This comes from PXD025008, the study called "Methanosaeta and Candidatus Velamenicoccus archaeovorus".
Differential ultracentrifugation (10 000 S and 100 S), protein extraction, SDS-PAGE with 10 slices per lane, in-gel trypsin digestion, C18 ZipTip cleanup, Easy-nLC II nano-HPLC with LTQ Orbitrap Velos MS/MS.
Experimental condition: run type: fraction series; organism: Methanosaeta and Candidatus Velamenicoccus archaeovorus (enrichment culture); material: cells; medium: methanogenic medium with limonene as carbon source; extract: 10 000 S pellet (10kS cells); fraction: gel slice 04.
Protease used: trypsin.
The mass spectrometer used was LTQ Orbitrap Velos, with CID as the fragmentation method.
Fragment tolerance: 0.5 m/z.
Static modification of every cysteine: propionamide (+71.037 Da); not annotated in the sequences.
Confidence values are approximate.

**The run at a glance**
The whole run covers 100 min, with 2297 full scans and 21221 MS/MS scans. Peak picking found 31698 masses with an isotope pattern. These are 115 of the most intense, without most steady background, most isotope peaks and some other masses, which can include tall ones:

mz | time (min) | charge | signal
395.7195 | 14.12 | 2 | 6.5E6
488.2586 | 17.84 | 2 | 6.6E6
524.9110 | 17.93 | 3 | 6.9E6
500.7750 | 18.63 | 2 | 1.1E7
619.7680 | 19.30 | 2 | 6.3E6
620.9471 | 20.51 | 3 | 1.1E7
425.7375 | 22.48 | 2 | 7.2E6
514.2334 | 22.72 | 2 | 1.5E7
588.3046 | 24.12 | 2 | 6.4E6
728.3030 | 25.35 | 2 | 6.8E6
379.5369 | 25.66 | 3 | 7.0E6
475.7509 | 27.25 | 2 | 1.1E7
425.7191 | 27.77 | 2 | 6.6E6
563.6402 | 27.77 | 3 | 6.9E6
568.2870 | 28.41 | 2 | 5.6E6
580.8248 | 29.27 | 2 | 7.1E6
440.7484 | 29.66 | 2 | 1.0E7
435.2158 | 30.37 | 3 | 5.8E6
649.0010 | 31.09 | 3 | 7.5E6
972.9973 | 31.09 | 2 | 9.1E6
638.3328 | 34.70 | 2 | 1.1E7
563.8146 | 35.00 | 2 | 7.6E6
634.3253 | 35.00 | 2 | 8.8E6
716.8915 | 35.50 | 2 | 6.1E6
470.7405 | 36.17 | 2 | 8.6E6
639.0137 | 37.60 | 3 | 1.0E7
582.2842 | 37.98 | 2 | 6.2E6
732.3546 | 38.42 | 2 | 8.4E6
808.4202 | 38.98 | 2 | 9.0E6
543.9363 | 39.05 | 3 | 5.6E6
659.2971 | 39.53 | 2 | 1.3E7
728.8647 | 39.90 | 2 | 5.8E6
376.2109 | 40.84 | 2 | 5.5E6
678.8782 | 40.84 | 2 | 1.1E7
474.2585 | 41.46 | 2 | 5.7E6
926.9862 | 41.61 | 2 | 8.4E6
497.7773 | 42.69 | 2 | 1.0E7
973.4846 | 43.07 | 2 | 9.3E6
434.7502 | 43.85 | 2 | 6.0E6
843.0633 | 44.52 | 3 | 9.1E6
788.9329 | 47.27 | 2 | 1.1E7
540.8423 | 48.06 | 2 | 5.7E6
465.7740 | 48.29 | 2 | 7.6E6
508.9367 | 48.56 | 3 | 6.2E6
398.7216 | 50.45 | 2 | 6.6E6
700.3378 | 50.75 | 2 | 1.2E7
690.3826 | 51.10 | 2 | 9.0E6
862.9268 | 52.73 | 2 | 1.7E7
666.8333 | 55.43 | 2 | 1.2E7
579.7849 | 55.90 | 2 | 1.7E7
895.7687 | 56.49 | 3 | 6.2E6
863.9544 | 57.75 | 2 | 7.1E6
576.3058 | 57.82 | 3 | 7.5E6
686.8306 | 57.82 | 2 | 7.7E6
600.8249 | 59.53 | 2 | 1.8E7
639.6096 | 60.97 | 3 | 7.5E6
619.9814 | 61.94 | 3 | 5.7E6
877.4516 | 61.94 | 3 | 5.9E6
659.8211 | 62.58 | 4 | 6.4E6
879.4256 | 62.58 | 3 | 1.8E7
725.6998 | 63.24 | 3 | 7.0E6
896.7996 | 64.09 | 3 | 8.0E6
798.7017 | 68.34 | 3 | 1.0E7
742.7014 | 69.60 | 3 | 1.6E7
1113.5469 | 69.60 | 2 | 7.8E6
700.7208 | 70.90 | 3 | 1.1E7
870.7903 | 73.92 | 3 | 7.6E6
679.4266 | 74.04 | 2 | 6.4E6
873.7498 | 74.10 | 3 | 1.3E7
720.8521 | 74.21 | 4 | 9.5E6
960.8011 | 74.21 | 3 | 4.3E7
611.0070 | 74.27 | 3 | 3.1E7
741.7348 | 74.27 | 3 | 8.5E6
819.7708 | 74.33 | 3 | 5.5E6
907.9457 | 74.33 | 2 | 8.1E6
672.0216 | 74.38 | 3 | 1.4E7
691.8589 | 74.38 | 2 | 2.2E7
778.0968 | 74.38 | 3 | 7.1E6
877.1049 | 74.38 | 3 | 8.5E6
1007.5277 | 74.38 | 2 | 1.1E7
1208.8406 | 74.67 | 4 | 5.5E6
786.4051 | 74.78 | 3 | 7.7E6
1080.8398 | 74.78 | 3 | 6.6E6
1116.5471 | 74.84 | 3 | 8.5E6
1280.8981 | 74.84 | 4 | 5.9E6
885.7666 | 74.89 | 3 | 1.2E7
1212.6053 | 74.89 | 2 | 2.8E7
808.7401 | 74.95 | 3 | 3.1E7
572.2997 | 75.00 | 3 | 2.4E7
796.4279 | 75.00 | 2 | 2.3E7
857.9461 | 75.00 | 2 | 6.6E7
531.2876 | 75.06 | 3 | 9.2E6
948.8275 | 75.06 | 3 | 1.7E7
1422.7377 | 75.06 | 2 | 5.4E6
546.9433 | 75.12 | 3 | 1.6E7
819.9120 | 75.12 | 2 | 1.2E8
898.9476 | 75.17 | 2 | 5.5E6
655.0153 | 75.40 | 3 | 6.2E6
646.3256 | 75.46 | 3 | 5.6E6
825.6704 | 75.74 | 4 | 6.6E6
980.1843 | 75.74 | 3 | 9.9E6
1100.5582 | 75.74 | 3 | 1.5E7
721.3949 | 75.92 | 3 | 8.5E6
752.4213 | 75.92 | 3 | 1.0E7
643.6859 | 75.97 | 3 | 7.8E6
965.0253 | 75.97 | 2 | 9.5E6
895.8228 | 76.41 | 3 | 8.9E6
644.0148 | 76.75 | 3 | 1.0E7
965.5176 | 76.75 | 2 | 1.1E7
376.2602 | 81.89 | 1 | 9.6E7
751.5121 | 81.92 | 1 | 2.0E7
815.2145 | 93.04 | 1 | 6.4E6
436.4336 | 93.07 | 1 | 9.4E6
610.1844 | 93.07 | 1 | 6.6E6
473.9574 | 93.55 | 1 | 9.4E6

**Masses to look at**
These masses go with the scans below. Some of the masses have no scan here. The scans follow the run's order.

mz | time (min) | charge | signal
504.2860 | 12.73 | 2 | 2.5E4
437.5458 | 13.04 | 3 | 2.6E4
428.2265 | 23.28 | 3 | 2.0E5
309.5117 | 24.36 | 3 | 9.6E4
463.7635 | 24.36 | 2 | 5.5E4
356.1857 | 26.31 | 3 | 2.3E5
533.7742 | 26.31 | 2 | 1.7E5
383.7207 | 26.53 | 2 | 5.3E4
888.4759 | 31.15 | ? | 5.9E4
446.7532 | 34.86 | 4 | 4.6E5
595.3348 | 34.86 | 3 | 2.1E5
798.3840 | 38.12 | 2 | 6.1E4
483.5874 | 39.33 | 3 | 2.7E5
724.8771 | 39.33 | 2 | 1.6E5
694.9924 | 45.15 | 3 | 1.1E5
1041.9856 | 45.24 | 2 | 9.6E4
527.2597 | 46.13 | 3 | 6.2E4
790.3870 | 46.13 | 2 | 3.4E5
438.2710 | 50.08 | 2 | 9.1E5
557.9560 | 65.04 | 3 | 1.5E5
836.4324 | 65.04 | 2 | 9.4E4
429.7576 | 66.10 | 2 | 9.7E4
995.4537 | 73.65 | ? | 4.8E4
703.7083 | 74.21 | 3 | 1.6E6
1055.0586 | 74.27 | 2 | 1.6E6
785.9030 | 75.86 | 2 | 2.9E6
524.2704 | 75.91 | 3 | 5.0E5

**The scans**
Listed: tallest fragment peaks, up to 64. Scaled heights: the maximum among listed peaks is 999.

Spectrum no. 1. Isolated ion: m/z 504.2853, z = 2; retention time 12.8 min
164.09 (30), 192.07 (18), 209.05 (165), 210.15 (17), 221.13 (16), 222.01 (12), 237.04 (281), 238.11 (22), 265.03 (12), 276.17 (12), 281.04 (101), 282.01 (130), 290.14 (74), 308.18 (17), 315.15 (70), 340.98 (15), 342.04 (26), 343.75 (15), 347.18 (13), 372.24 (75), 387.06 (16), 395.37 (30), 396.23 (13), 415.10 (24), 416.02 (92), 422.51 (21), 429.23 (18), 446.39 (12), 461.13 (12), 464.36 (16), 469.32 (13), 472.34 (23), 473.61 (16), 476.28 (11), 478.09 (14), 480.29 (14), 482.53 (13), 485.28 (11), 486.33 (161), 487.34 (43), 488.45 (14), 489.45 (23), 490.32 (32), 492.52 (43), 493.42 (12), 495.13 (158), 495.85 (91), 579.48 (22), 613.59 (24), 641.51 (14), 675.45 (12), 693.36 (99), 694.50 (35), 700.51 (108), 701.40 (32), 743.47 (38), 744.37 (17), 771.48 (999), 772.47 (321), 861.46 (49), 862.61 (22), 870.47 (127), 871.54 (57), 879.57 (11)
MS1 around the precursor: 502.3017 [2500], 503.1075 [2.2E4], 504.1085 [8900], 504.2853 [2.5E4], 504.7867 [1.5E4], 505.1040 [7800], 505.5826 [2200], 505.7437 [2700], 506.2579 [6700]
Peak assignments: 315.15 y3 +PAK; 700.51 y7; 771.48 y8 +A; 870.47 y9 +V; 237.04 b2 +HV; 693.36 b7; 861.46 b9 +PA; 290.14 b3-H2O; 490.32 b5-H2O; 209.05 a2; 495.13 precursor-H2O++; 694.50 b7 13C; 701.40 y7 13C; 772.47 y8 13C; 862.61 b9 13C; 871.54 y9 13C
Best match: HVASIANPAK, 0.99

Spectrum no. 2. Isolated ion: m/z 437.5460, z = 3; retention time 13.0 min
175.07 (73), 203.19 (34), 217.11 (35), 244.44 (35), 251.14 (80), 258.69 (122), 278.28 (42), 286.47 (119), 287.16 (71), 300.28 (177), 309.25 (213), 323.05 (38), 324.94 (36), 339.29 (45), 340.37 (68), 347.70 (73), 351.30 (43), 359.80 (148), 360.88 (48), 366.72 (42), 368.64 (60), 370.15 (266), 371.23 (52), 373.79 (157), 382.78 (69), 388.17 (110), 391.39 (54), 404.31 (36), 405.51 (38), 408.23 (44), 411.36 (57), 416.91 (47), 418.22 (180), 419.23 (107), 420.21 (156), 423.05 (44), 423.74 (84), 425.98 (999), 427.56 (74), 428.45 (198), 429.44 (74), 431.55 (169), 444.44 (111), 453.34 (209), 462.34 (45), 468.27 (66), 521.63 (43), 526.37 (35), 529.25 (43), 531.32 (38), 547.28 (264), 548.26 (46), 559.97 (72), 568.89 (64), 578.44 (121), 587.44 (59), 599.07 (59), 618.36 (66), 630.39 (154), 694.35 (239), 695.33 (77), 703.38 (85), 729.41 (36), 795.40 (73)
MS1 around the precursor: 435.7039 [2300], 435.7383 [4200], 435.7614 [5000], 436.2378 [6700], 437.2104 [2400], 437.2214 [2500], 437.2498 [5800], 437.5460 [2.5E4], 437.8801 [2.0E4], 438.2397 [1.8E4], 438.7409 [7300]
Peak assignments: 175.07 y1 +R; 418.22 y3 +NE; 547.28 y4 +E; 694.35 y5 +F; 347.70 y5++; 795.40 y6 +T; 462.34 y7++ +Q; 587.44 y9++ +LH; 251.14 b2 +HL; 388.17 b3 +H; 258.69 b4++ +Q; 309.25 b5++ +T; 382.78 b6++ +F; 568.89 b9++ +ENE; 287.16 y2-NH3; 529.25 y4-H2O; 453.34 y7-H2O++; 578.44 y9-H2O++; 370.15 b3-H2O; 300.28 b5-H2O++; 373.79 b6-H2O++ or b9-H2O+++; 431.55 precursor-H2O+++; 371.23 b3-H2O 13C; 548.26 y4 13C; 695.33 y5 13C
Best match: HLHQTFENER, 0.99

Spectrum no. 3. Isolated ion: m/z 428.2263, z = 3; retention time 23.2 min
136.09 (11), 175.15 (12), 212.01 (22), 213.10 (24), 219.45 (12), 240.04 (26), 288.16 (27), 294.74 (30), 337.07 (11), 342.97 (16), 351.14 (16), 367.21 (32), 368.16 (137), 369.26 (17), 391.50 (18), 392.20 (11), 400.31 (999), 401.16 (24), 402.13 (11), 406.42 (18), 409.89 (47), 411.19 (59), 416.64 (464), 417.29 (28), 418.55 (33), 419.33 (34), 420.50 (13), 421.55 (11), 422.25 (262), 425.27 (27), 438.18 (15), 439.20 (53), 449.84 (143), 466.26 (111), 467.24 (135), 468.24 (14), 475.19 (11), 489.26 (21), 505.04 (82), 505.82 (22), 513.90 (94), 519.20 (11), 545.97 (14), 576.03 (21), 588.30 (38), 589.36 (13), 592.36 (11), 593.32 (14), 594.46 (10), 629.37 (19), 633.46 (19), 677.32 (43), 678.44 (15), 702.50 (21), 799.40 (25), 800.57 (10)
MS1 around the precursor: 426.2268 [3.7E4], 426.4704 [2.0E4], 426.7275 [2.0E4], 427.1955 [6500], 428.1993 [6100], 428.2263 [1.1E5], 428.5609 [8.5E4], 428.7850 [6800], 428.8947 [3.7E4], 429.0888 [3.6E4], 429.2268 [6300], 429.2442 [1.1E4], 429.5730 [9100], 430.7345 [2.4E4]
Peak assignments: 288.16 y2 +IR; 425.27 y3 +H; 213.10 y3++; 588.30 y4 +Y; 702.50 y5 +N; 799.40 y6 +P; 400.31 y6++; 449.84 y7++ +V; 513.90 y8++ +Q; 240.04 b2-NH3; 367.21 b3-H2O; 368.16 b3-NH3; 466.26 b4-H2O; 467.24 b4-NH3; 677.32 b6-H2O; 489.26 b8-H2O++; 505.04 y8-H2O++ or y8-NH3++; 422.25 precursor-H2O+++; 369.26 b3-NH3 13C; 468.24 b4-NH3 13C; 589.36 y4 13C; 678.44 b6-H2O 13C; 800.57 y6 13C
Best match: QQQVPNYHIR, 0.99

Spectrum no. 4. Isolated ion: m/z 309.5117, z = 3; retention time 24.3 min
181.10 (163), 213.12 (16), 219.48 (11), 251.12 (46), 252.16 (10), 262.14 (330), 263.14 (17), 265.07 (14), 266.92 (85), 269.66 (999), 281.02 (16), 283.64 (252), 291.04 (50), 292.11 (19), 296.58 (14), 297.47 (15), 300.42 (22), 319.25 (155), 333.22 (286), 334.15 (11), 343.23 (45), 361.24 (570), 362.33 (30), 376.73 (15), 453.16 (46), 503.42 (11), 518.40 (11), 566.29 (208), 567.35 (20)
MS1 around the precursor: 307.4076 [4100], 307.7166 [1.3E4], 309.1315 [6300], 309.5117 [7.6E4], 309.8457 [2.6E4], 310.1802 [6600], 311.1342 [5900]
Peak assignments: 262.14 y2 +SR; 361.24 y3 +V; 181.10 y3++; 453.16 b4; 566.29 b5 +I; 283.64 b5++; 333.22 b6++ +V; 343.23 y3-H2O; 266.92 b2-H2O; 362.33 y3 13C; 567.35 b5 13C
Best match: FHAPIVSR, 0.98

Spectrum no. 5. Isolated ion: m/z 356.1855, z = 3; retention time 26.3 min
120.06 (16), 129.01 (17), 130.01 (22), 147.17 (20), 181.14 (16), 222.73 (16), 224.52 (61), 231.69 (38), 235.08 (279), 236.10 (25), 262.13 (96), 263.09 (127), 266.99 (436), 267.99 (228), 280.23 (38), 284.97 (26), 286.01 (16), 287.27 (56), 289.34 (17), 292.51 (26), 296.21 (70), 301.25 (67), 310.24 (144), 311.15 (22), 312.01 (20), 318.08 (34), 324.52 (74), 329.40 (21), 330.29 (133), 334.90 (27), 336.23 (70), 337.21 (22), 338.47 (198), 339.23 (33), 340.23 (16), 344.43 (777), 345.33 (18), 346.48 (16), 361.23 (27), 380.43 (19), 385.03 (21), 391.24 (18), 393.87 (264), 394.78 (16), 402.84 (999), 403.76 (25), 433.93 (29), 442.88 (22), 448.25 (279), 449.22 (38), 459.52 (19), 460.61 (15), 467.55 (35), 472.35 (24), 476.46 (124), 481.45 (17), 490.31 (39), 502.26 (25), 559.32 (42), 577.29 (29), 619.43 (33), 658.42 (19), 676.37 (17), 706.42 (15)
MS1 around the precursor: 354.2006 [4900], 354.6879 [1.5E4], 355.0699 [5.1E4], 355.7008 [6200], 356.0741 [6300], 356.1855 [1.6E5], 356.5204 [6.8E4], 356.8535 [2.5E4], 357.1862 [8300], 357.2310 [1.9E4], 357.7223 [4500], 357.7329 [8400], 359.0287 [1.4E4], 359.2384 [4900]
Peak assignments: 147.17 y1 +K; 262.13 y2 +D; 361.23 y3 +V; 448.25 y4 +S; 577.29 y5 +E; 338.47 y6++ +V; 402.84 y7++ +K; 476.46 y8++ +F; 263.09 b2 +DF; 490.31 b4 +KV; 619.43 b5 +E; 310.24 b5++; 393.87 y7-H2O++; 235.08 a2; 449.22 y4 13C
Best match: DFKVESVDK, 0.99

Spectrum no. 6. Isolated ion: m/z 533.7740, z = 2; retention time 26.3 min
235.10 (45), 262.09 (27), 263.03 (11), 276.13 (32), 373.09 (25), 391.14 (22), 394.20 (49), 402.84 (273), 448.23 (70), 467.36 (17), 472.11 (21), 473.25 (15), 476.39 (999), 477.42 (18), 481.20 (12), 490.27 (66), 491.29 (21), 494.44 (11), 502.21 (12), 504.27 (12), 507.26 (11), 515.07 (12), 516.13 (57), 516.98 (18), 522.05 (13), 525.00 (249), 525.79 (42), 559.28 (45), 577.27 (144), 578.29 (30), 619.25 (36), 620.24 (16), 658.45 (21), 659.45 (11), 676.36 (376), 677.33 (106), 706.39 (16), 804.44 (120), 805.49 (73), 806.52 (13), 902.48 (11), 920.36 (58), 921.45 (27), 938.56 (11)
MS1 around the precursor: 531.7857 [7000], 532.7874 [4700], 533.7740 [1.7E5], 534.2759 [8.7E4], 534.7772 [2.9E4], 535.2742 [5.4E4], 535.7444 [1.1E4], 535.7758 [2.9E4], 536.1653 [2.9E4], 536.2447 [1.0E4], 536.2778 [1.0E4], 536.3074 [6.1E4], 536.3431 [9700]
Same neutral mass as scan 5, in a different charge state and at about the same time. Shared peaks include that scan's b4, b5, y2, y4, y5, y7++ and y8++.
Peak assignments: 262.09 y2 +DK; 448.23 y4 +SV; 577.27 y5 +E; 676.36 y6 +V; 804.44 y7 +K; 402.84 y7++; 476.39 y8++ +F; 391.14 b3 +DFK; 490.27 b4 +V; 619.25 b5 +E; 920.36 b8 +SVD; 559.28 y5-H2O; 658.45 y6-H2O; 373.09 b3-H2O; 235.10 a2; 525.00 precursor-H2O++; 491.29 b4 13C; 578.29 y5 13C; 620.24 b5 13C; 659.45 y6-H2O 13C; 677.33 y6 13C; 921.45 b8 13C
Best match: DFKVESVDK, 0.99

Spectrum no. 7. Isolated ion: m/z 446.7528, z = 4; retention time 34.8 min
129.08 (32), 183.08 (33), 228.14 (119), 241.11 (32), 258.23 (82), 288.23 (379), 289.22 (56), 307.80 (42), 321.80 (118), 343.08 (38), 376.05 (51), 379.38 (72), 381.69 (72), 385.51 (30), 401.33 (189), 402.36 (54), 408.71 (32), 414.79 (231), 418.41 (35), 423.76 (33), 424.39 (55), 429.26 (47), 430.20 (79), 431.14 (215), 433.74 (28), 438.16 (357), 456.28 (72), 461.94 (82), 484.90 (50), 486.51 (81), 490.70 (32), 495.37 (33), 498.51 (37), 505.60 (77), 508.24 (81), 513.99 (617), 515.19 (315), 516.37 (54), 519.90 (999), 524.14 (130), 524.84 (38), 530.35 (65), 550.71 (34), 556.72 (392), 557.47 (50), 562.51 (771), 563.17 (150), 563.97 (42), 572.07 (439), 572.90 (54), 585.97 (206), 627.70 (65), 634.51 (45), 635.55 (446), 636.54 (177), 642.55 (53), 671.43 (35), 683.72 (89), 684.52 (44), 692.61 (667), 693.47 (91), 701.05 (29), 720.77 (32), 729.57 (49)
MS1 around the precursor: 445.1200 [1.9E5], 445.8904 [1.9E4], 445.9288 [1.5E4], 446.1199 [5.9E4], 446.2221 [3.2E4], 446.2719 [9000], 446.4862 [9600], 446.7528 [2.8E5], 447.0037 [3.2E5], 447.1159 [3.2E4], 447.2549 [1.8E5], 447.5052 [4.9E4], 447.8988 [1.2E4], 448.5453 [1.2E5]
Peak assignments: 288.23 y2 +IR; 401.33 y3 +I; 258.23 y4++ +N; 671.43 y6 +GV; 572.07 y10++; 701.05 y12++ +EE; 519.90 y14+++ +VG; 562.51 y15+++ +K; 228.14 b2 +VK; 321.80 b6++; 508.24 b9++ +DEK; 585.97 b11++ +VG; 635.55 b12++ +V; 692.61 b13++ +N; 563.17 y10-H2O++ or y10-NH3++; 402.36 y3 13C
Best match: VKVGEEDEKVGVNIIR, 0.99

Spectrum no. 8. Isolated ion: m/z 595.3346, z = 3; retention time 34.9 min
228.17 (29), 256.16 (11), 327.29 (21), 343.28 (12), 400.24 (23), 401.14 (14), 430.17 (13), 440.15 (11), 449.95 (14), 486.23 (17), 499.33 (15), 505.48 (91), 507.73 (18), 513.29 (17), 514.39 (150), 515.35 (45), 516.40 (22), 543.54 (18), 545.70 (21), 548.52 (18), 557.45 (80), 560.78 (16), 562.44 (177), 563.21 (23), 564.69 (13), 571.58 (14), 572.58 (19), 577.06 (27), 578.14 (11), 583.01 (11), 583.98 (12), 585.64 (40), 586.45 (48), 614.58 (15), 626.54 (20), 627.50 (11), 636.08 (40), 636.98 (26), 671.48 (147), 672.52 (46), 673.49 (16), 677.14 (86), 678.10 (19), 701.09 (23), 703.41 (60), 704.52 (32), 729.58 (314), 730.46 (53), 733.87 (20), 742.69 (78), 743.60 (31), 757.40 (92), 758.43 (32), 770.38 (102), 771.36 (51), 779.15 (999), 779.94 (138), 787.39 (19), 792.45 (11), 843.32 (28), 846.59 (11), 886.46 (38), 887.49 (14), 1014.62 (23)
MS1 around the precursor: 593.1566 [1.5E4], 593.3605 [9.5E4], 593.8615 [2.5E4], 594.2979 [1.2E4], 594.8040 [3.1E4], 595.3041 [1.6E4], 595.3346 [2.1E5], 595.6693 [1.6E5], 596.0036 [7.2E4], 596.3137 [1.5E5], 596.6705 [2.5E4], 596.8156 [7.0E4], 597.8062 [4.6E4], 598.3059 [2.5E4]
Same neutral mass as scan 7, at another charge and at about the same time. The peaks in common include that scan's b2, y6, y12++ and y15+++.
Peak assignments: 671.48 y6; 514.39 y9++ +EKV; 701.09 y12++ +EED; 729.58 y13++ +G; 779.15 y14++ +V; 562.44 y15+++ +K; 228.17 b2 +VK; 327.29 b3 +V; 757.40 b7; 886.46 b8 +E; 1014.62 b9 +K; 557.45 b10++ +V; 505.48 y9-H2O++; 770.38 y7 or y14-NH3++; 672.52 y6 13C; 758.43 b7 13C; 887.49 b8 13C
Best match: VKVGEEDEKVGVNIIR, 0.99

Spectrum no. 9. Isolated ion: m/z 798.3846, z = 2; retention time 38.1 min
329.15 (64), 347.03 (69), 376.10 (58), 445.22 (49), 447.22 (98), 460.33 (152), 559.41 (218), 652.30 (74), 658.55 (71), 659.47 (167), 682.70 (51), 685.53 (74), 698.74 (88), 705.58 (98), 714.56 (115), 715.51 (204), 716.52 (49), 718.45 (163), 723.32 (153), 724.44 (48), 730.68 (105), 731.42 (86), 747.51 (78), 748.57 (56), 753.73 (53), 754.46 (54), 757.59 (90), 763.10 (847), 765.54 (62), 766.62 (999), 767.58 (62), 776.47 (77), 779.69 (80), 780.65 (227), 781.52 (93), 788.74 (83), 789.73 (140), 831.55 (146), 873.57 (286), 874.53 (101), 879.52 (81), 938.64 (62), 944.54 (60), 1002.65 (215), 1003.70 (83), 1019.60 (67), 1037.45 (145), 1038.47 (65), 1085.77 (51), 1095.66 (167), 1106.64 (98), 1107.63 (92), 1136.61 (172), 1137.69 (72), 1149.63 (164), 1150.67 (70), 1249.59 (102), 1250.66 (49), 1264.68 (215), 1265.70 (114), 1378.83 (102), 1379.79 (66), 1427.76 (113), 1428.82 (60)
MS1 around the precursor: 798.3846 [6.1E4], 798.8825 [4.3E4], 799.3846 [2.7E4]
Peak assignments: 460.33 y4; 559.41 y5 +V; 658.55 y6 +V; 715.51 y7 +G; 873.57 y9 +AS; 1002.65 y10 +E; 1149.63 y11 +M[+15.9949]; 1264.68 y12 +D; 1427.76 y13 +Y; 714.56 y13++; 763.10 y14++ +P; 447.22 b4; 723.32 b6 +M[+15.9949]E; 1037.45 b10; 1136.61 b11 +V; 1249.59 b12 +I; 1378.83 b13 +E; 329.15 y3-H2O; 705.58 y13-H2O++; 776.47 b7-H2O; 1019.60 b10-H2O; 789.73 precursor-H2O++; 716.52 y7 13C; 724.44 b6 13C; 874.53 y9 13C; 1003.70 y10 13C; 1038.47 b10 13C; 1137.69 b11 13C; 1150.67 y11 13C; 1250.66 b12 13C; 1265.70 y12 13C; 1379.79 b13 13C; 1428.82 y13 13C
Best match: APYDM[+15.9949]EASGVVIEAK, 0.99

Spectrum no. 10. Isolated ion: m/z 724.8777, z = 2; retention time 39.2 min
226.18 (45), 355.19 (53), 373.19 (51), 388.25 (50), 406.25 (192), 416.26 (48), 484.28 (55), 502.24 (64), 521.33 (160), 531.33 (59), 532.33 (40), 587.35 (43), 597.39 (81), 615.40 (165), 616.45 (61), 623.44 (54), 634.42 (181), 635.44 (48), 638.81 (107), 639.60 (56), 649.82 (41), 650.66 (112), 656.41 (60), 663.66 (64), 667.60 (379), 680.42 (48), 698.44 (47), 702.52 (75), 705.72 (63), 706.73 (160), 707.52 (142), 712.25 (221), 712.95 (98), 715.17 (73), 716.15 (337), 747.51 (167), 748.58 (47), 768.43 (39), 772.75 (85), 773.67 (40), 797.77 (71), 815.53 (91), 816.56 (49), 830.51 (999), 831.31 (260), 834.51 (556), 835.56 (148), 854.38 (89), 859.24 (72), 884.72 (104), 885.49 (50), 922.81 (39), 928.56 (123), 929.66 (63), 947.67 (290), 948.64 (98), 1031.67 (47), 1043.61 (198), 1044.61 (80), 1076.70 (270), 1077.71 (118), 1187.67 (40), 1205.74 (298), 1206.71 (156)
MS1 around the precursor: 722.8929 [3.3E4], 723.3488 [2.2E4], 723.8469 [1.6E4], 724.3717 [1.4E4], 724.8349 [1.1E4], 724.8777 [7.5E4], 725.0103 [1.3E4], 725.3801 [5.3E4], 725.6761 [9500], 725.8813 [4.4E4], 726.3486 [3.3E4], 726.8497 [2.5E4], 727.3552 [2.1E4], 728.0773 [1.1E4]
Peak assignments: 406.25 y4; 521.33 y5 +D; 634.42 y6 +I; 747.51 y7 +L; 834.51 y8 +S; 947.67 y9 +L; 1076.70 y10 +E; 1205.74 y11 +E; 667.60 y12++ +K; 373.19 b3 +DKE; 502.24 b4 +E; 615.40 b5 +L; 702.52 b6 +S; 815.53 b7 +L; 928.56 b8 +I; 1043.61 b9 +D; 388.25 y4-H2O; 1187.67 y11-H2O; 226.18 b2-H2O; 355.19 b3-H2O; 484.28 b4-H2O; 597.39 b5-H2O; 587.35 a5; 716.15 precursor-H2O++; 635.44 y6 13C; 748.58 y7 13C; 835.56 y8 13C; 948.64 y9 13C; 1044.61 b9 13C; 1077.71 y10 13C; 1206.71 y11 13C
Best match: DKEELSLIDGTTK, 0.99

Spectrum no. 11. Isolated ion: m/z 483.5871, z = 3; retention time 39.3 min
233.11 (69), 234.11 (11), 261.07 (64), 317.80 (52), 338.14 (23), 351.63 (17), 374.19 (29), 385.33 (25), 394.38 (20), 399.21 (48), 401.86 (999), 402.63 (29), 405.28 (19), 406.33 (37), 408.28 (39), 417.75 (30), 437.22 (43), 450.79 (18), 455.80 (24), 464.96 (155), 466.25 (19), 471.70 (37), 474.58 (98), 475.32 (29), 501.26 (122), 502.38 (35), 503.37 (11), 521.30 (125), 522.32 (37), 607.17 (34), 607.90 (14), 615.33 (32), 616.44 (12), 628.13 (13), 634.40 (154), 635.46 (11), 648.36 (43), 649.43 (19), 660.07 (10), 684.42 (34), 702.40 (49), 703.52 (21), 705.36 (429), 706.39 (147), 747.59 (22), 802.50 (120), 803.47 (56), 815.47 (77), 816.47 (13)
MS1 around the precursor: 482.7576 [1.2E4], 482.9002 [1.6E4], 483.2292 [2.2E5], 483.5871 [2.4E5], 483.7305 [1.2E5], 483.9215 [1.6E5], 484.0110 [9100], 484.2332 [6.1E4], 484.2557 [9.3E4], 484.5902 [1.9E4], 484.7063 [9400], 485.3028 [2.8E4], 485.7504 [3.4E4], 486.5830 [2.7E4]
Same neutral mass as scan 10, at another charge and at about the same time. Recurring here: scan 10's b5, b6, b7, y4, y5, y6 and y7.
Peak assignments: 406.33 y4; 521.30 y5 +D; 634.40 y6 +I; 317.80 y6++; 747.59 y7 +L; 374.19 y7++; 417.75 y8++ +S; 474.58 y9++ +L; 615.33 b5; 702.40 b6 +S; 815.47 b7 +L; 408.28 b7++; 464.96 b8++ +I; 684.42 b6-H2O; 616.44 b5 13C; 635.46 y6 13C; 703.52 b6 13C; 816.47 b7 13C
Best match: DKEELSLIDGTTK, 0.99

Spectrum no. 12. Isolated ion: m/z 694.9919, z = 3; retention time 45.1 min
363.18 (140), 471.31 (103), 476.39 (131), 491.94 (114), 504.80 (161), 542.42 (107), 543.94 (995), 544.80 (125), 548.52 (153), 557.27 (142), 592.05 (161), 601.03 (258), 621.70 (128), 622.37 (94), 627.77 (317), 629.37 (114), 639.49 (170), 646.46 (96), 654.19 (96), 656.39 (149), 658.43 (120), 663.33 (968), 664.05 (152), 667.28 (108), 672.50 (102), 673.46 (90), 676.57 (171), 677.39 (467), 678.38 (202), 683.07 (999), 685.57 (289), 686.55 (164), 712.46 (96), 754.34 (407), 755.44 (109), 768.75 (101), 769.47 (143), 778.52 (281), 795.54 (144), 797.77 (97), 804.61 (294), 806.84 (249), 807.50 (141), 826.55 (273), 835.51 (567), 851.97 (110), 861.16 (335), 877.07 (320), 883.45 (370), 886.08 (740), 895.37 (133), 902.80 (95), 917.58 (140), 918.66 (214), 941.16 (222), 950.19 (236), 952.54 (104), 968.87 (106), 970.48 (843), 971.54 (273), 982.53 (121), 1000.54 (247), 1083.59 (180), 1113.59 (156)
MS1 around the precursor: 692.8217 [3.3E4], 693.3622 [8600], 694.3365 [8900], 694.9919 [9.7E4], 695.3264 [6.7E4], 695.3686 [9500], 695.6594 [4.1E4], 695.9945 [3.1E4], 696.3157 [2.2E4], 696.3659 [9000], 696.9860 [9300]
Peak assignments: 363.18 y3 +DTK; 476.39 y4 +L; 639.49 y5 +Y; 754.34 y6 +D; 883.45 y7 +E; 970.48 y8 +S; 1083.59 y9 +L; 542.42 y9++; 629.37 y10++ +C; 778.52 y14++; 806.84 y15++ +G; 835.51 y16++ +G; 886.08 y17++ +T; 950.19 y18++ +Q; 471.31 b5; 712.46 b8 +GPS; 769.47 b9 +G; 1000.54 b11 +GC; 1113.59 b12 +L; 557.27 b12++; 601.03 b13++ +S; 804.61 b16++ +EDY; 861.16 b17++ +L; 918.66 b18++ +D; 622.37 y5-NH3; 982.53 b11-H2O; 491.94 b11-H2O++; 795.54 b16-H2O++; 826.55 b10 or y16-H2O++; 755.44 y6 13C; 971.54 y8 13C
Best match: ALQTGGPSGGCLSEDYLDTK, 0.99

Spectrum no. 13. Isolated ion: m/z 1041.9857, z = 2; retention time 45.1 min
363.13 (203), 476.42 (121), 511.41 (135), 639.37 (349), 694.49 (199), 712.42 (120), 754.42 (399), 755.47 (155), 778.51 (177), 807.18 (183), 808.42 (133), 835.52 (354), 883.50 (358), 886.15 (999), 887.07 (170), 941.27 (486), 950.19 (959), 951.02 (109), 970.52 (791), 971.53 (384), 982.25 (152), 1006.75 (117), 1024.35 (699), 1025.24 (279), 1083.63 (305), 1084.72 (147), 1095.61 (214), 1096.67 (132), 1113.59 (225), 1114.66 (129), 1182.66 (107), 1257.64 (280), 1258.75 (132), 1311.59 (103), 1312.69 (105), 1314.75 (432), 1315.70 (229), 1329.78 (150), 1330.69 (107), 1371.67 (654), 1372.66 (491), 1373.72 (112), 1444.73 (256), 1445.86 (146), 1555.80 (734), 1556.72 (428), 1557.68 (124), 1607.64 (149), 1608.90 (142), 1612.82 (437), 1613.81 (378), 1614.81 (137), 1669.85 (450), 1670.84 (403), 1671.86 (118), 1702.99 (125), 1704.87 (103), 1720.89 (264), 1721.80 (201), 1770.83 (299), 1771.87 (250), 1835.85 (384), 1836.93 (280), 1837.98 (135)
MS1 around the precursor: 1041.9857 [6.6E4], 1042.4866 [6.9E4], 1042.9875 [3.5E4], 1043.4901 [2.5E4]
Same neutral mass as scan 12, in a different charge state and at about the same time. The peaks in common include that scan's y7, y8, y9, y14++, y15++, y16++, y17++ and y18++.
Peak assignments: 363.13 y3 +DTK; 476.42 y4 +L; 639.37 y5 +Y; 754.42 y6 +D; 883.50 y7 +E; 970.52 y8 +S; 1083.63 y9 +L; 1257.64 y10 +C; 1314.75 y11 +G; 1371.67 y12 +G; 1555.80 y14 +PS; 778.51 y14++; 1612.82 y15 +G; 807.18 y15++; 1669.85 y16 +G; 835.52 y16++; 1770.83 y17 +T; 886.15 y17++; 950.19 y18++ +Q; 1006.75 y19++ +L; 712.42 b8; 1113.59 b12; 1329.78 b14 +SE; 1444.73 b15 +D; 1607.64 b16 +Y; 1720.89 b17 +L; 1835.85 b18 +D; 511.41 b6-NH3; 694.49 b8-H2O; 1095.61 b12-H2O; 1182.66 b13-H2O; 1311.59 b14-H2O; 1312.69 b14-NH3; 755.47 y6 13C; 971.53 y8 13C; 1084.72 y9 13C; 1096.67 b12-H2O 13C; 1114.66 b12 13C; 1258.75 y10 13C; 1315.70 y11 13C; 1330.69 b14 13C; 1372.66 y12 13C; 1445.86 b15 13C; 1556.72 y14 13C; 1613.81 y15 13C; 1670.84 y16 13C; 1721.80 b17 13C; 1771.87 y17 13C; 1836.93 b18 13C
Best match: ALQTGGPSGGCLSEDYLDTK, 0.99

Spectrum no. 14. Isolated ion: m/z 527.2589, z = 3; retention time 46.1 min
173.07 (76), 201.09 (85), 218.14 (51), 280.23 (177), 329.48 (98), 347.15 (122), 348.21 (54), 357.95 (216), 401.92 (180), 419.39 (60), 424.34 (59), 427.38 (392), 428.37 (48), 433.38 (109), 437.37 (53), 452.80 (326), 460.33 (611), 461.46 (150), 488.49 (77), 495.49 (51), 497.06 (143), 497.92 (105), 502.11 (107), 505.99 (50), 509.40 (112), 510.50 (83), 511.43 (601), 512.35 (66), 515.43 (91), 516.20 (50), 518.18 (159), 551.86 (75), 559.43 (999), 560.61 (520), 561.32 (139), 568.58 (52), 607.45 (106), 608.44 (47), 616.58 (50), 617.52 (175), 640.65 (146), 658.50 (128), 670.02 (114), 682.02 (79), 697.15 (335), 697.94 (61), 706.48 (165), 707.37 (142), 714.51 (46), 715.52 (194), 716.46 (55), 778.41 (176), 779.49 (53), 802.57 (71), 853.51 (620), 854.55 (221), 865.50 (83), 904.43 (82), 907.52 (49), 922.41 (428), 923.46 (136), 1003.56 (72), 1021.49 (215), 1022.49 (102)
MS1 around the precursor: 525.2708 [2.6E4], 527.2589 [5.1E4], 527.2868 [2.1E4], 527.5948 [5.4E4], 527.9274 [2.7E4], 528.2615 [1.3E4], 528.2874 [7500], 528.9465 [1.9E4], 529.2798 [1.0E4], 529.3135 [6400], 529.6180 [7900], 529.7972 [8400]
Relative to scan 9, this peptide measures about 16.00 Da lighter. Recurring here: scan 9's y4, y5, y6 and y7. Shifted by that mass, divided by the ion's charge: scan 9's b10 to 1021.49, y13++ to 706.48.
Peak assignments: 218.14 y2 +AK; 347.15 y3 +E; 460.33 y4 +I; 559.43 y5 +V; 280.23 y5++; 658.50 y6 +V; 715.52 y7 +G; 802.57 y8 +S; 401.92 y8++; 437.37 y9++ +A; 502.11 y10++ +E; 706.48 y13++ +YDM; 778.41 b7; 865.50 b8 +S; 433.38 b8++; 922.41 b9 +G; 1021.49 b10 +V; 511.43 b10++; 617.52 b12++ +VI; 682.02 b13++ +E; 424.34 b8-H2O++; 904.43 b9-H2O; 452.80 b9-H2O++; 1003.56 b10-H2O; 551.86 b11-H2O++; 461.46 y4 13C; 716.46 y7 13C; 779.49 b7 13C; 923.46 b9 13C; 1022.49 b10 13C
Best match: APYDMEASGVVIEAK, 0.99

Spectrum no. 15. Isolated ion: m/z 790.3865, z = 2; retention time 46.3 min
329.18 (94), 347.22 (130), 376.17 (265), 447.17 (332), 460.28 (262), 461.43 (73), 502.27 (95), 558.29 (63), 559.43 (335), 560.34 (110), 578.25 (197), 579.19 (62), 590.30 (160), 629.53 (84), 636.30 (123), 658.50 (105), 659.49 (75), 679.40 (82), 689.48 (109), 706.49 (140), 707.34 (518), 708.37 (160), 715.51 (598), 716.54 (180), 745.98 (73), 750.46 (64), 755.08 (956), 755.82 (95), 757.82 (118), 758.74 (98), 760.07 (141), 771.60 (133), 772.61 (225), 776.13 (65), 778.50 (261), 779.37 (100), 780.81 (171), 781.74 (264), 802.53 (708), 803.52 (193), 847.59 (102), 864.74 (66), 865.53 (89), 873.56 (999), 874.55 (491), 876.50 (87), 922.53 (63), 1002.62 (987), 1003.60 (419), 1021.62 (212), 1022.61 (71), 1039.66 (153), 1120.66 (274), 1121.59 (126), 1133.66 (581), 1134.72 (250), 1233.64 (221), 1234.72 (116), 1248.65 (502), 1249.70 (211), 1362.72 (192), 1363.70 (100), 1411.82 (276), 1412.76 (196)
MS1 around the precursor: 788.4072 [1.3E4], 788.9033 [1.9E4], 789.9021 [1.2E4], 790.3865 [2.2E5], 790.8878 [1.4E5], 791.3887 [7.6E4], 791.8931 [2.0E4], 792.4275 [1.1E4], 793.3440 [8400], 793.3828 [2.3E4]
Same neutral mass as scan 14, in a different charge state and at about the same time. The peaks in common include scan 14's b10, y3, y4, y5, y6, y7, y8 and y13++.
Peak assignments: 347.22 y3 +EAK; 460.28 y4 +I; 559.43 y5 +V; 658.50 y6 +V; 715.51 y7 +G; 802.53 y8 +S; 873.56 y9 +A; 1002.62 y10 +E; 1133.66 y11 +M; 1248.65 y12 +D; 1411.82 y13 +Y; 706.49 y13++; 755.08 y14++ +P; 447.17 b4; 578.25 b5 +M; 707.34 b6 +E; 778.50 b7 +A; 865.53 b8 +S; 922.53 b9 +G; 1021.62 b10 +V; 1120.66 b11 +V; 1233.64 b12 +I; 1362.72 b13 +E; 329.18 y3-H2O; 558.29 y11-H2O++; 745.98 y14-H2O++; 679.40 a6; 750.46 a7; 781.74 precursor-H2O++; 461.43 y4 13C; 579.19 b5 13C; 708.37 b6 13C; 716.54 y7 13C; 779.37 b7 13C; 803.52 y8 13C; 874.55 y9 13C; 1003.60 y10 13C; 1022.61 b10 13C; 1121.59 b11 13C; 1134.72 y11 13C; 1234.72 b12 13C; 1249.70 y12 13C; 1363.70 b13 13C; 1412.76 y13 13C
Best match: APYDMEASGVVIEAK, 0.99

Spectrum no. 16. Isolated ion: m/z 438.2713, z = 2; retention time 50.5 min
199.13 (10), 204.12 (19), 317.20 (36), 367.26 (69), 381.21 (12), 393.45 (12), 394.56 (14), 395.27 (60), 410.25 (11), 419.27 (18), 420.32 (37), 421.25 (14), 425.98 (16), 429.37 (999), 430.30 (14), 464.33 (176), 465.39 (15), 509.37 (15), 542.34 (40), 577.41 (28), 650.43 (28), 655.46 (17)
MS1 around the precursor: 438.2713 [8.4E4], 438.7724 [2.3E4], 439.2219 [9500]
Peak assignments: 317.20 y3 +LGK; 464.33 y4 +F; 577.41 y5 +I; 395.27 b4-NH3; 542.34 b5-NH3; 429.37 precursor-H2O++; 465.39 y4 13C
Best match: QGLIFLGK, 0.99

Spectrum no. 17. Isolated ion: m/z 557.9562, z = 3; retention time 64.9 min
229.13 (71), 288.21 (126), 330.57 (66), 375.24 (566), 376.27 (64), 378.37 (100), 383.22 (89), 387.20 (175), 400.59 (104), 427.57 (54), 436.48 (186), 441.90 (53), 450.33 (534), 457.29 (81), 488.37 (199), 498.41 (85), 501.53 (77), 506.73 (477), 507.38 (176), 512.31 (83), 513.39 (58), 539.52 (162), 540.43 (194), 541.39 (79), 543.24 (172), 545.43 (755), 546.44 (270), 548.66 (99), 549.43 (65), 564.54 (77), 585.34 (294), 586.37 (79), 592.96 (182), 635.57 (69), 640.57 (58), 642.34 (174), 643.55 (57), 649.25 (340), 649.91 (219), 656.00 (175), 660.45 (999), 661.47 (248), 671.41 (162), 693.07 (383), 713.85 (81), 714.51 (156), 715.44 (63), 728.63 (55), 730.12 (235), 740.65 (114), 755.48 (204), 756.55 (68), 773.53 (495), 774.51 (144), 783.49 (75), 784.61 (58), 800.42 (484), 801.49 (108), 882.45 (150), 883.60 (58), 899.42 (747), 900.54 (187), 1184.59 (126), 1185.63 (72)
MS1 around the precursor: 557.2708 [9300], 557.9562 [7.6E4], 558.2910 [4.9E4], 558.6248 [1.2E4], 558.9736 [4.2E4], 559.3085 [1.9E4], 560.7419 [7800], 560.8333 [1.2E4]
Peak assignments: 288.21 y2 +LR; 375.24 y3 +S; 488.37 y4 +L; 545.43 y5 +G; 660.45 y6 +D; 773.53 y7 +L; 387.20 y7++; 501.53 y9++ +EV; 229.13 b2 +ID; 543.24 b5 +NAE; 671.41 b6 +Q; 800.42 b7 +E; 899.42 b8 +V; 450.33 b8++; 506.73 b9++ +L; 564.54 b10++ +D; 1184.59 b11 +G; 592.96 b11++; 649.25 b12++ +L; 693.07 b13++ +S; 642.34 y6-H2O; 755.48 y7-H2O; 378.37 y7-H2O++; 882.45 b8-NH3; 640.57 b12-H2O++; 740.65 b14-H2O++; 376.27 y3 13C; 546.44 y5 13C; 661.47 y6 13C; 756.55 y7-H2O 13C; 774.51 y7 13C; 801.49 b7 13C; 883.60 b8-NH3 13C; 900.54 b8 13C; 1185.63 b11 13C
Best match: IDNAEQEVLDGLSLR, 0.99

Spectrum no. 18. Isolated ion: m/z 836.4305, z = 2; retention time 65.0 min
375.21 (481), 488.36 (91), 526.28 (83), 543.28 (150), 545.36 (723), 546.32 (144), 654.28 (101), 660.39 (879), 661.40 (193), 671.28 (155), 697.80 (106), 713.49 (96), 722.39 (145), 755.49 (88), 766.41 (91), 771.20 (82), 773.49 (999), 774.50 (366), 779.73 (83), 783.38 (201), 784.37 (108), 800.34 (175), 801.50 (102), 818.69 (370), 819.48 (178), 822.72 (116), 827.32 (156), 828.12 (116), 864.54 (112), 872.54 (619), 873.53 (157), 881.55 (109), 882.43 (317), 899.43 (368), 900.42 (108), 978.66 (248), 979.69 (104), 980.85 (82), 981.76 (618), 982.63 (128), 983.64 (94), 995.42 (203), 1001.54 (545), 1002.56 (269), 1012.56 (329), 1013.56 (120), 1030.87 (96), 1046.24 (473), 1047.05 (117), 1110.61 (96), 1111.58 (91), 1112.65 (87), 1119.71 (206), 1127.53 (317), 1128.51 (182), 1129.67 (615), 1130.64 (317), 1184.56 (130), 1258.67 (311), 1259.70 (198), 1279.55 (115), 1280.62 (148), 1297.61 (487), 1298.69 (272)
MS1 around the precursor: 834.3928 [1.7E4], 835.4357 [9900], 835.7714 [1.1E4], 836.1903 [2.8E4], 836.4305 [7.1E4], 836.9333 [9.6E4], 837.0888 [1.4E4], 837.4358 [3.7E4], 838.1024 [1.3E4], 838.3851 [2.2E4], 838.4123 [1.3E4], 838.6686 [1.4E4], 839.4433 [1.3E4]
Same neutral mass as scan 17, in a different charge state and at about the same time. The peaks in common include scan 17's b7, b8, b11, y3, y4, y5, y6 and y7.
Peak assignments: 375.21 y3 +SLR; 488.36 y4 +L; 545.36 y5 +G; 660.39 y6 +D; 773.49 y7 +L; 872.54 y8 +V; 1001.54 y9 +E; 1129.67 y10 +Q; 1258.67 y11 +E; 722.39 y13++ +NA; 543.28 b5; 671.28 b6 +Q; 800.34 b7 +E; 899.43 b8 +V; 1012.56 b9 +L; 1127.53 b10 +D; 1184.56 b11 +G; 1297.61 b12 +L; 755.49 y7-H2O; 526.28 b5-NH3; 654.28 b6-NH3; 783.38 b7-NH3; 882.43 b8-NH3; 995.42 b9-NH3; 1110.61 b10-NH3; 1279.55 b12-H2O; 1280.62 b12-NH3; 827.32 precursor-H2O++; 546.32 y5 13C; 661.40 y6 13C; 774.50 y7 13C; 784.37 b7-NH3 13C; 801.50 b7 13C; 873.53 y8 13C; 900.42 b8 13C; 1002.56 y9 13C; 1013.56 b9 13C; 1128.51 b10 13C; 1130.64 y10 13C; 1259.70 y11 13C; 1298.69 b12 13C
Best match: IDNAEQEVLDGLSLR, 0.99

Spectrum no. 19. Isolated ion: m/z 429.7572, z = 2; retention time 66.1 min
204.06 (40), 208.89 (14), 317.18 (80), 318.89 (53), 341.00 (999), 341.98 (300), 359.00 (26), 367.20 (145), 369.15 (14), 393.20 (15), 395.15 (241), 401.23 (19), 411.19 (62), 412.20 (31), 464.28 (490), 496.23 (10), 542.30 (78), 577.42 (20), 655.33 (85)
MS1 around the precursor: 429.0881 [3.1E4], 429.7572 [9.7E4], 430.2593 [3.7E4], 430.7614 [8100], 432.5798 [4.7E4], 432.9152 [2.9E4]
Peak assignments: 204.06 y2 +GK; 317.18 y3 +L; 464.28 y4 +F; 395.15 b4; 542.30 b5 +F; 655.33 b6 +L; 367.20 a4
Best match: [-17.0265]-QGLIFLGK, 0.99

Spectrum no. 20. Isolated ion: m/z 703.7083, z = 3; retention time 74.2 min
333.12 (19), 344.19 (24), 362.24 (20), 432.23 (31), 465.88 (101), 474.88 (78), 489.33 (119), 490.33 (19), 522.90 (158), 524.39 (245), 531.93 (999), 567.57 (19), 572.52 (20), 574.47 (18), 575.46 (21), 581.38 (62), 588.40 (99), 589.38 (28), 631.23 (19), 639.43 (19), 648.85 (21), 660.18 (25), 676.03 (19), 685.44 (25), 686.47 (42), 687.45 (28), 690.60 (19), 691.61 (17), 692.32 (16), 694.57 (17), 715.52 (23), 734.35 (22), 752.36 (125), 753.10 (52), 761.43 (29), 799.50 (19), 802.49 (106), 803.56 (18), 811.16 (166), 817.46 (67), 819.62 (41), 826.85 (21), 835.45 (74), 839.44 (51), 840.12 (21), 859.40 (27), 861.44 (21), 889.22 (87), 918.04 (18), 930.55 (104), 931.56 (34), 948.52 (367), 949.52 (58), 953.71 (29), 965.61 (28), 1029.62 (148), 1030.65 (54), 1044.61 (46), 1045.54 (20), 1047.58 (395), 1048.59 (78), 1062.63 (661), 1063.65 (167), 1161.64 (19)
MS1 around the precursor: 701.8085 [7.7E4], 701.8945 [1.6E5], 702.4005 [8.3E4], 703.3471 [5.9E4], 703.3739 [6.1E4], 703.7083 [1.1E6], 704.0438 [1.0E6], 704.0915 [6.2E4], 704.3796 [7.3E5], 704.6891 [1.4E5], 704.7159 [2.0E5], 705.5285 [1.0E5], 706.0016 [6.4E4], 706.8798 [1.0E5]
Peak assignments: 432.23 y4; 489.33 y5 +G; 588.40 y6 +V; 802.49 y8 +TL; 965.61 y9 +Y; 1062.63 y10 +P; 531.93 y10++; 581.38 y11++ +V; 362.24 b3 +FTL; 734.35 b7; 835.45 b8 +T; 948.52 b9 +L; 1047.58 b10 +V; 524.39 b10++; 761.43 b14++; 811.16 b15++ +V; 889.22 b17++ +GV; 953.71 b18++ +E; 1044.61 y10-H2O; 522.90 y10-H2O++; 344.19 b3-H2O; 817.46 b8-H2O; 930.55 b9-H2O; 1029.62 b10-H2O; 490.33 y5 13C; 589.38 y6 13C; 803.56 y8 13C; 931.56 b9-H2O 13C; 949.52 b9 13C; 1030.65 b10-H2O 13C; 1045.54 y10-H2O 13C; 1048.59 b10 13C; 1063.65 y10 13C
Best match: FTLADGETLVPYTLVGVEGK, 0.99

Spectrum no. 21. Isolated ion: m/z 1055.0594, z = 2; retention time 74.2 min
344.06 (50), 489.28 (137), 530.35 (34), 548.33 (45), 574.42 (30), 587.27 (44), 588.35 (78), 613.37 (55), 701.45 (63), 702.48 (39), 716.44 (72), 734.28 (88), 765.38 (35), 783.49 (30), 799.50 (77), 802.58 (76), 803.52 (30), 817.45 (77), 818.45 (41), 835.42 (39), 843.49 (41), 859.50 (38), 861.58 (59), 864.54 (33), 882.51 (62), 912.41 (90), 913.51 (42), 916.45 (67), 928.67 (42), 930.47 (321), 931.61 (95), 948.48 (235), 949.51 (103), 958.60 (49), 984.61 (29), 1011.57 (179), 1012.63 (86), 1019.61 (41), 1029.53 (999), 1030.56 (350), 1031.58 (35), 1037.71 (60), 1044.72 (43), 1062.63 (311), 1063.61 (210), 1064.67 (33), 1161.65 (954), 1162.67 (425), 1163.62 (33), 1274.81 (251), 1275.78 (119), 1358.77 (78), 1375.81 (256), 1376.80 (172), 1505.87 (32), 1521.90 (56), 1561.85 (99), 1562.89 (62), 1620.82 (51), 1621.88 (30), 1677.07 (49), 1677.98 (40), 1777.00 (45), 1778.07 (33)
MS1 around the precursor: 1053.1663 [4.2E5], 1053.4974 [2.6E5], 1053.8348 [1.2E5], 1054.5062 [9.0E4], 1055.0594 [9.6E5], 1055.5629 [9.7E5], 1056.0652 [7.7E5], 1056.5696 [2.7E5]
The same neutral mass as scan 20, at another charge and at about the same time. Shared peaks include that scan's b7, b8, b9, y5, y6, y8 and y10.
Peak assignments: 489.28 y5; 588.35 y6 +V; 701.45 y7 +L; 802.58 y8 +T; 1062.63 y10 +PY; 1161.65 y11 +V; 1274.81 y12 +L; 1375.81 y13 +T; 1561.85 y15 +GE; 548.33 b5; 734.28 b7 +GE; 835.42 b8 +T; 948.48 b9 +L; 1521.90 b14; 1620.82 b15 +V; 1777.00 b17 +GV; 1044.72 y10-H2O; 1358.77 y13-NH3; 530.35 b5-H2O; 587.27 b6-H2O; 716.44 b7-H2O; 817.45 b8-H2O; 930.47 b9-H2O; 1029.53 b10-H2O; 1019.61 a10; 803.52 y8 13C; 818.45 b8-H2O 13C; 931.61 b9-H2O 13C; 949.51 b9 13C; 1030.56 b10-H2O 13C; 1063.61 y10 13C; 1162.67 y11 13C; 1275.78 y12 13C; 1376.80 y13 13C; 1562.89 y15 13C; 1621.88 b15 13C; 1778.07 b17 13C
Best match: FTLADGETLVPYTLVGVEGK, 0.99

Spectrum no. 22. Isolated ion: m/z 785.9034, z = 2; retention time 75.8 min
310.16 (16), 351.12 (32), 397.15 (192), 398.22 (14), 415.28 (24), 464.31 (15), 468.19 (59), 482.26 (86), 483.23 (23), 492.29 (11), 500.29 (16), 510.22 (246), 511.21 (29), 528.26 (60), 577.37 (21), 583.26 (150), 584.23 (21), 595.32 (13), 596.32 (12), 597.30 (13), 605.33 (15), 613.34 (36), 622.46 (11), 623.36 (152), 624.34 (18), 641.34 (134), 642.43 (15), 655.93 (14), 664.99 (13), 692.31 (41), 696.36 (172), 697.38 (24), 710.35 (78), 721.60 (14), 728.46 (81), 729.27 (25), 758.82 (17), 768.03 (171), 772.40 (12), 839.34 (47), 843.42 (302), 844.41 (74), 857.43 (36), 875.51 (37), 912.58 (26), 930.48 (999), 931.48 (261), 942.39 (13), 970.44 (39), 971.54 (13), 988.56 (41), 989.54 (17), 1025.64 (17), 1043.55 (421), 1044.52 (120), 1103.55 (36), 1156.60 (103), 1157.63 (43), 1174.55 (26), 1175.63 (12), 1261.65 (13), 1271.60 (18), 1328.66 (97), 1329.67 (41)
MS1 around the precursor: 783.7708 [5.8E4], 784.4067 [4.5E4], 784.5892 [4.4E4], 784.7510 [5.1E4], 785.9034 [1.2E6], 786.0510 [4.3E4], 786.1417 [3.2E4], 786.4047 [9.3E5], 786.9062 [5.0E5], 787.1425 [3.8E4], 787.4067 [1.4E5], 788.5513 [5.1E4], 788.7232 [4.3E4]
Peak assignments: 310.16 y2 +YK; 468.19 y4 +AS; 583.26 y5 +D; 696.36 y6 +L; 843.42 y7 +F; 930.48 y8 +S; 1043.55 y9 +L; 1156.60 y10 +L; 1328.66 y12 +GD; 415.28 b4; 528.26 b5 +L; 641.34 b6 +L; 728.46 b7 +S; 875.51 b8 +F; 988.56 b9 +L; 1103.55 b10 +D; 1174.55 b11 +A; 1261.65 b12 +S; 912.58 y8-H2O; 510.22 b5-H2O; 623.36 b6-H2O; 710.35 b7-H2O; 857.43 b8-H2O; 970.44 b9-H2O; 613.34 a6; 397.15 b4-H2O or y3; 584.23 y5 13C; 624.34 b6-H2O 13C; 642.43 b6 13C; 697.38 y6 13C; 729.27 b7 13C; 844.41 y7 13C; 931.48 y8 13C; 971.54 b9-H2O 13C; 989.54 b9 13C; 1044.52 y9 13C; 1157.63 y10 13C; 1175.63 b11 13C; 1329.67 y12 13C
Best match: ELGDLLSFLDASYK, 0.99

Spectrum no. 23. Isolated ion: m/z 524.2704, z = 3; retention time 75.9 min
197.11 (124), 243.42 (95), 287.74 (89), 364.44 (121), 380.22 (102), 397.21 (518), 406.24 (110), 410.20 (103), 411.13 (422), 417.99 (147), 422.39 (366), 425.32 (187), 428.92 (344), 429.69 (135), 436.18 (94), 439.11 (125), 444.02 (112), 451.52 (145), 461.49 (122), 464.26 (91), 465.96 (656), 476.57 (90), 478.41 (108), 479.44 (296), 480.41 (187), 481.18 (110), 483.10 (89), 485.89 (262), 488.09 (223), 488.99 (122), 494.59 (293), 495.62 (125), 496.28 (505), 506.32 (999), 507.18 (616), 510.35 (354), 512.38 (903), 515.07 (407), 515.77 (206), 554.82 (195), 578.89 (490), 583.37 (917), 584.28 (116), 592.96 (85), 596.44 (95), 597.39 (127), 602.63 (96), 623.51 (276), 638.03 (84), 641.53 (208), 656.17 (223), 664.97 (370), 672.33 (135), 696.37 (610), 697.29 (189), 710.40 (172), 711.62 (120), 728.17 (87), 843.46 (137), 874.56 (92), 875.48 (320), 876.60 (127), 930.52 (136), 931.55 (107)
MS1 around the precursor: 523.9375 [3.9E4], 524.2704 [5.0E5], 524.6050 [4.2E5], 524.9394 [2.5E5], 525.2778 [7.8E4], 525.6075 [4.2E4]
The same neutral mass as scan 22, in a different charge state and at about the same time. Shared peaks include scan 22's b8, y5, y6, y7 and y8.
Peak assignments: 397.21 y3 +SYK; 583.37 y5 +DA; 696.37 y6 +L; 843.46 y7 +F; 422.39 y7++; 930.52 y8 +S; 465.96 y8++; 578.89 y10++ +LL; 664.97 y12++ +GD; 875.48 b8; 380.22 y3-NH3; 710.40 b7-H2O; 584.28 y5 13C; 697.29 y6 13C; 876.60 b8 13C
Best match: ELGDLLSFLDASYK, 0.99

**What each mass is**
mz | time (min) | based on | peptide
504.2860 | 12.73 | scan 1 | HVASIANPAK
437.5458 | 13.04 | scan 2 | HLHQTFENER
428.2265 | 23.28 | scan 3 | QQQVPNYHIR
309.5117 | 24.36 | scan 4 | FHAPIVSR
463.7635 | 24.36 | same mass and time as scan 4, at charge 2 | FHAPIVSR
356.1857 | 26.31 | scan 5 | DFKVESVDK
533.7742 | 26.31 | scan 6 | DFKVESVDK
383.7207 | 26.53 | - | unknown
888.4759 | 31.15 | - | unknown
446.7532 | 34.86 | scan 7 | VKVGEEDEKVGVNIIR
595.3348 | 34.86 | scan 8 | VKVGEEDEKVGVNIIR
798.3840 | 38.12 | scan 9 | APYDM[+15.9949]EASGVVIEAK
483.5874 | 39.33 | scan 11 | DKEELSLIDGTTK
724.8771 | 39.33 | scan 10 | DKEELSLIDGTTK
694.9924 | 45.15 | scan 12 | ALQTGGPSGGCLSEDYLDTK
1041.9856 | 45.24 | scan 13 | ALQTGGPSGGCLSEDYLDTK
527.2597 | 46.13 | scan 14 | APYDMEASGVVIEAK
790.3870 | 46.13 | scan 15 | APYDMEASGVVIEAK
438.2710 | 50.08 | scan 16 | QGLIFLGK
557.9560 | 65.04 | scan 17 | IDNAEQEVLDGLSLR
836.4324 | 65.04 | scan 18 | IDNAEQEVLDGLSLR
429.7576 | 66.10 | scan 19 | [-17.0265]-QGLIFLGK
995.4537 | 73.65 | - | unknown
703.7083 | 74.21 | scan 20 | FTLADGETLVPYTLVGVEGK
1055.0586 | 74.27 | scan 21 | FTLADGETLVPYTLVGVEGK
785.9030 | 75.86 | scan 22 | ELGDLLSFLDASYK
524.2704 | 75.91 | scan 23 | ELGDLLSFLDASYK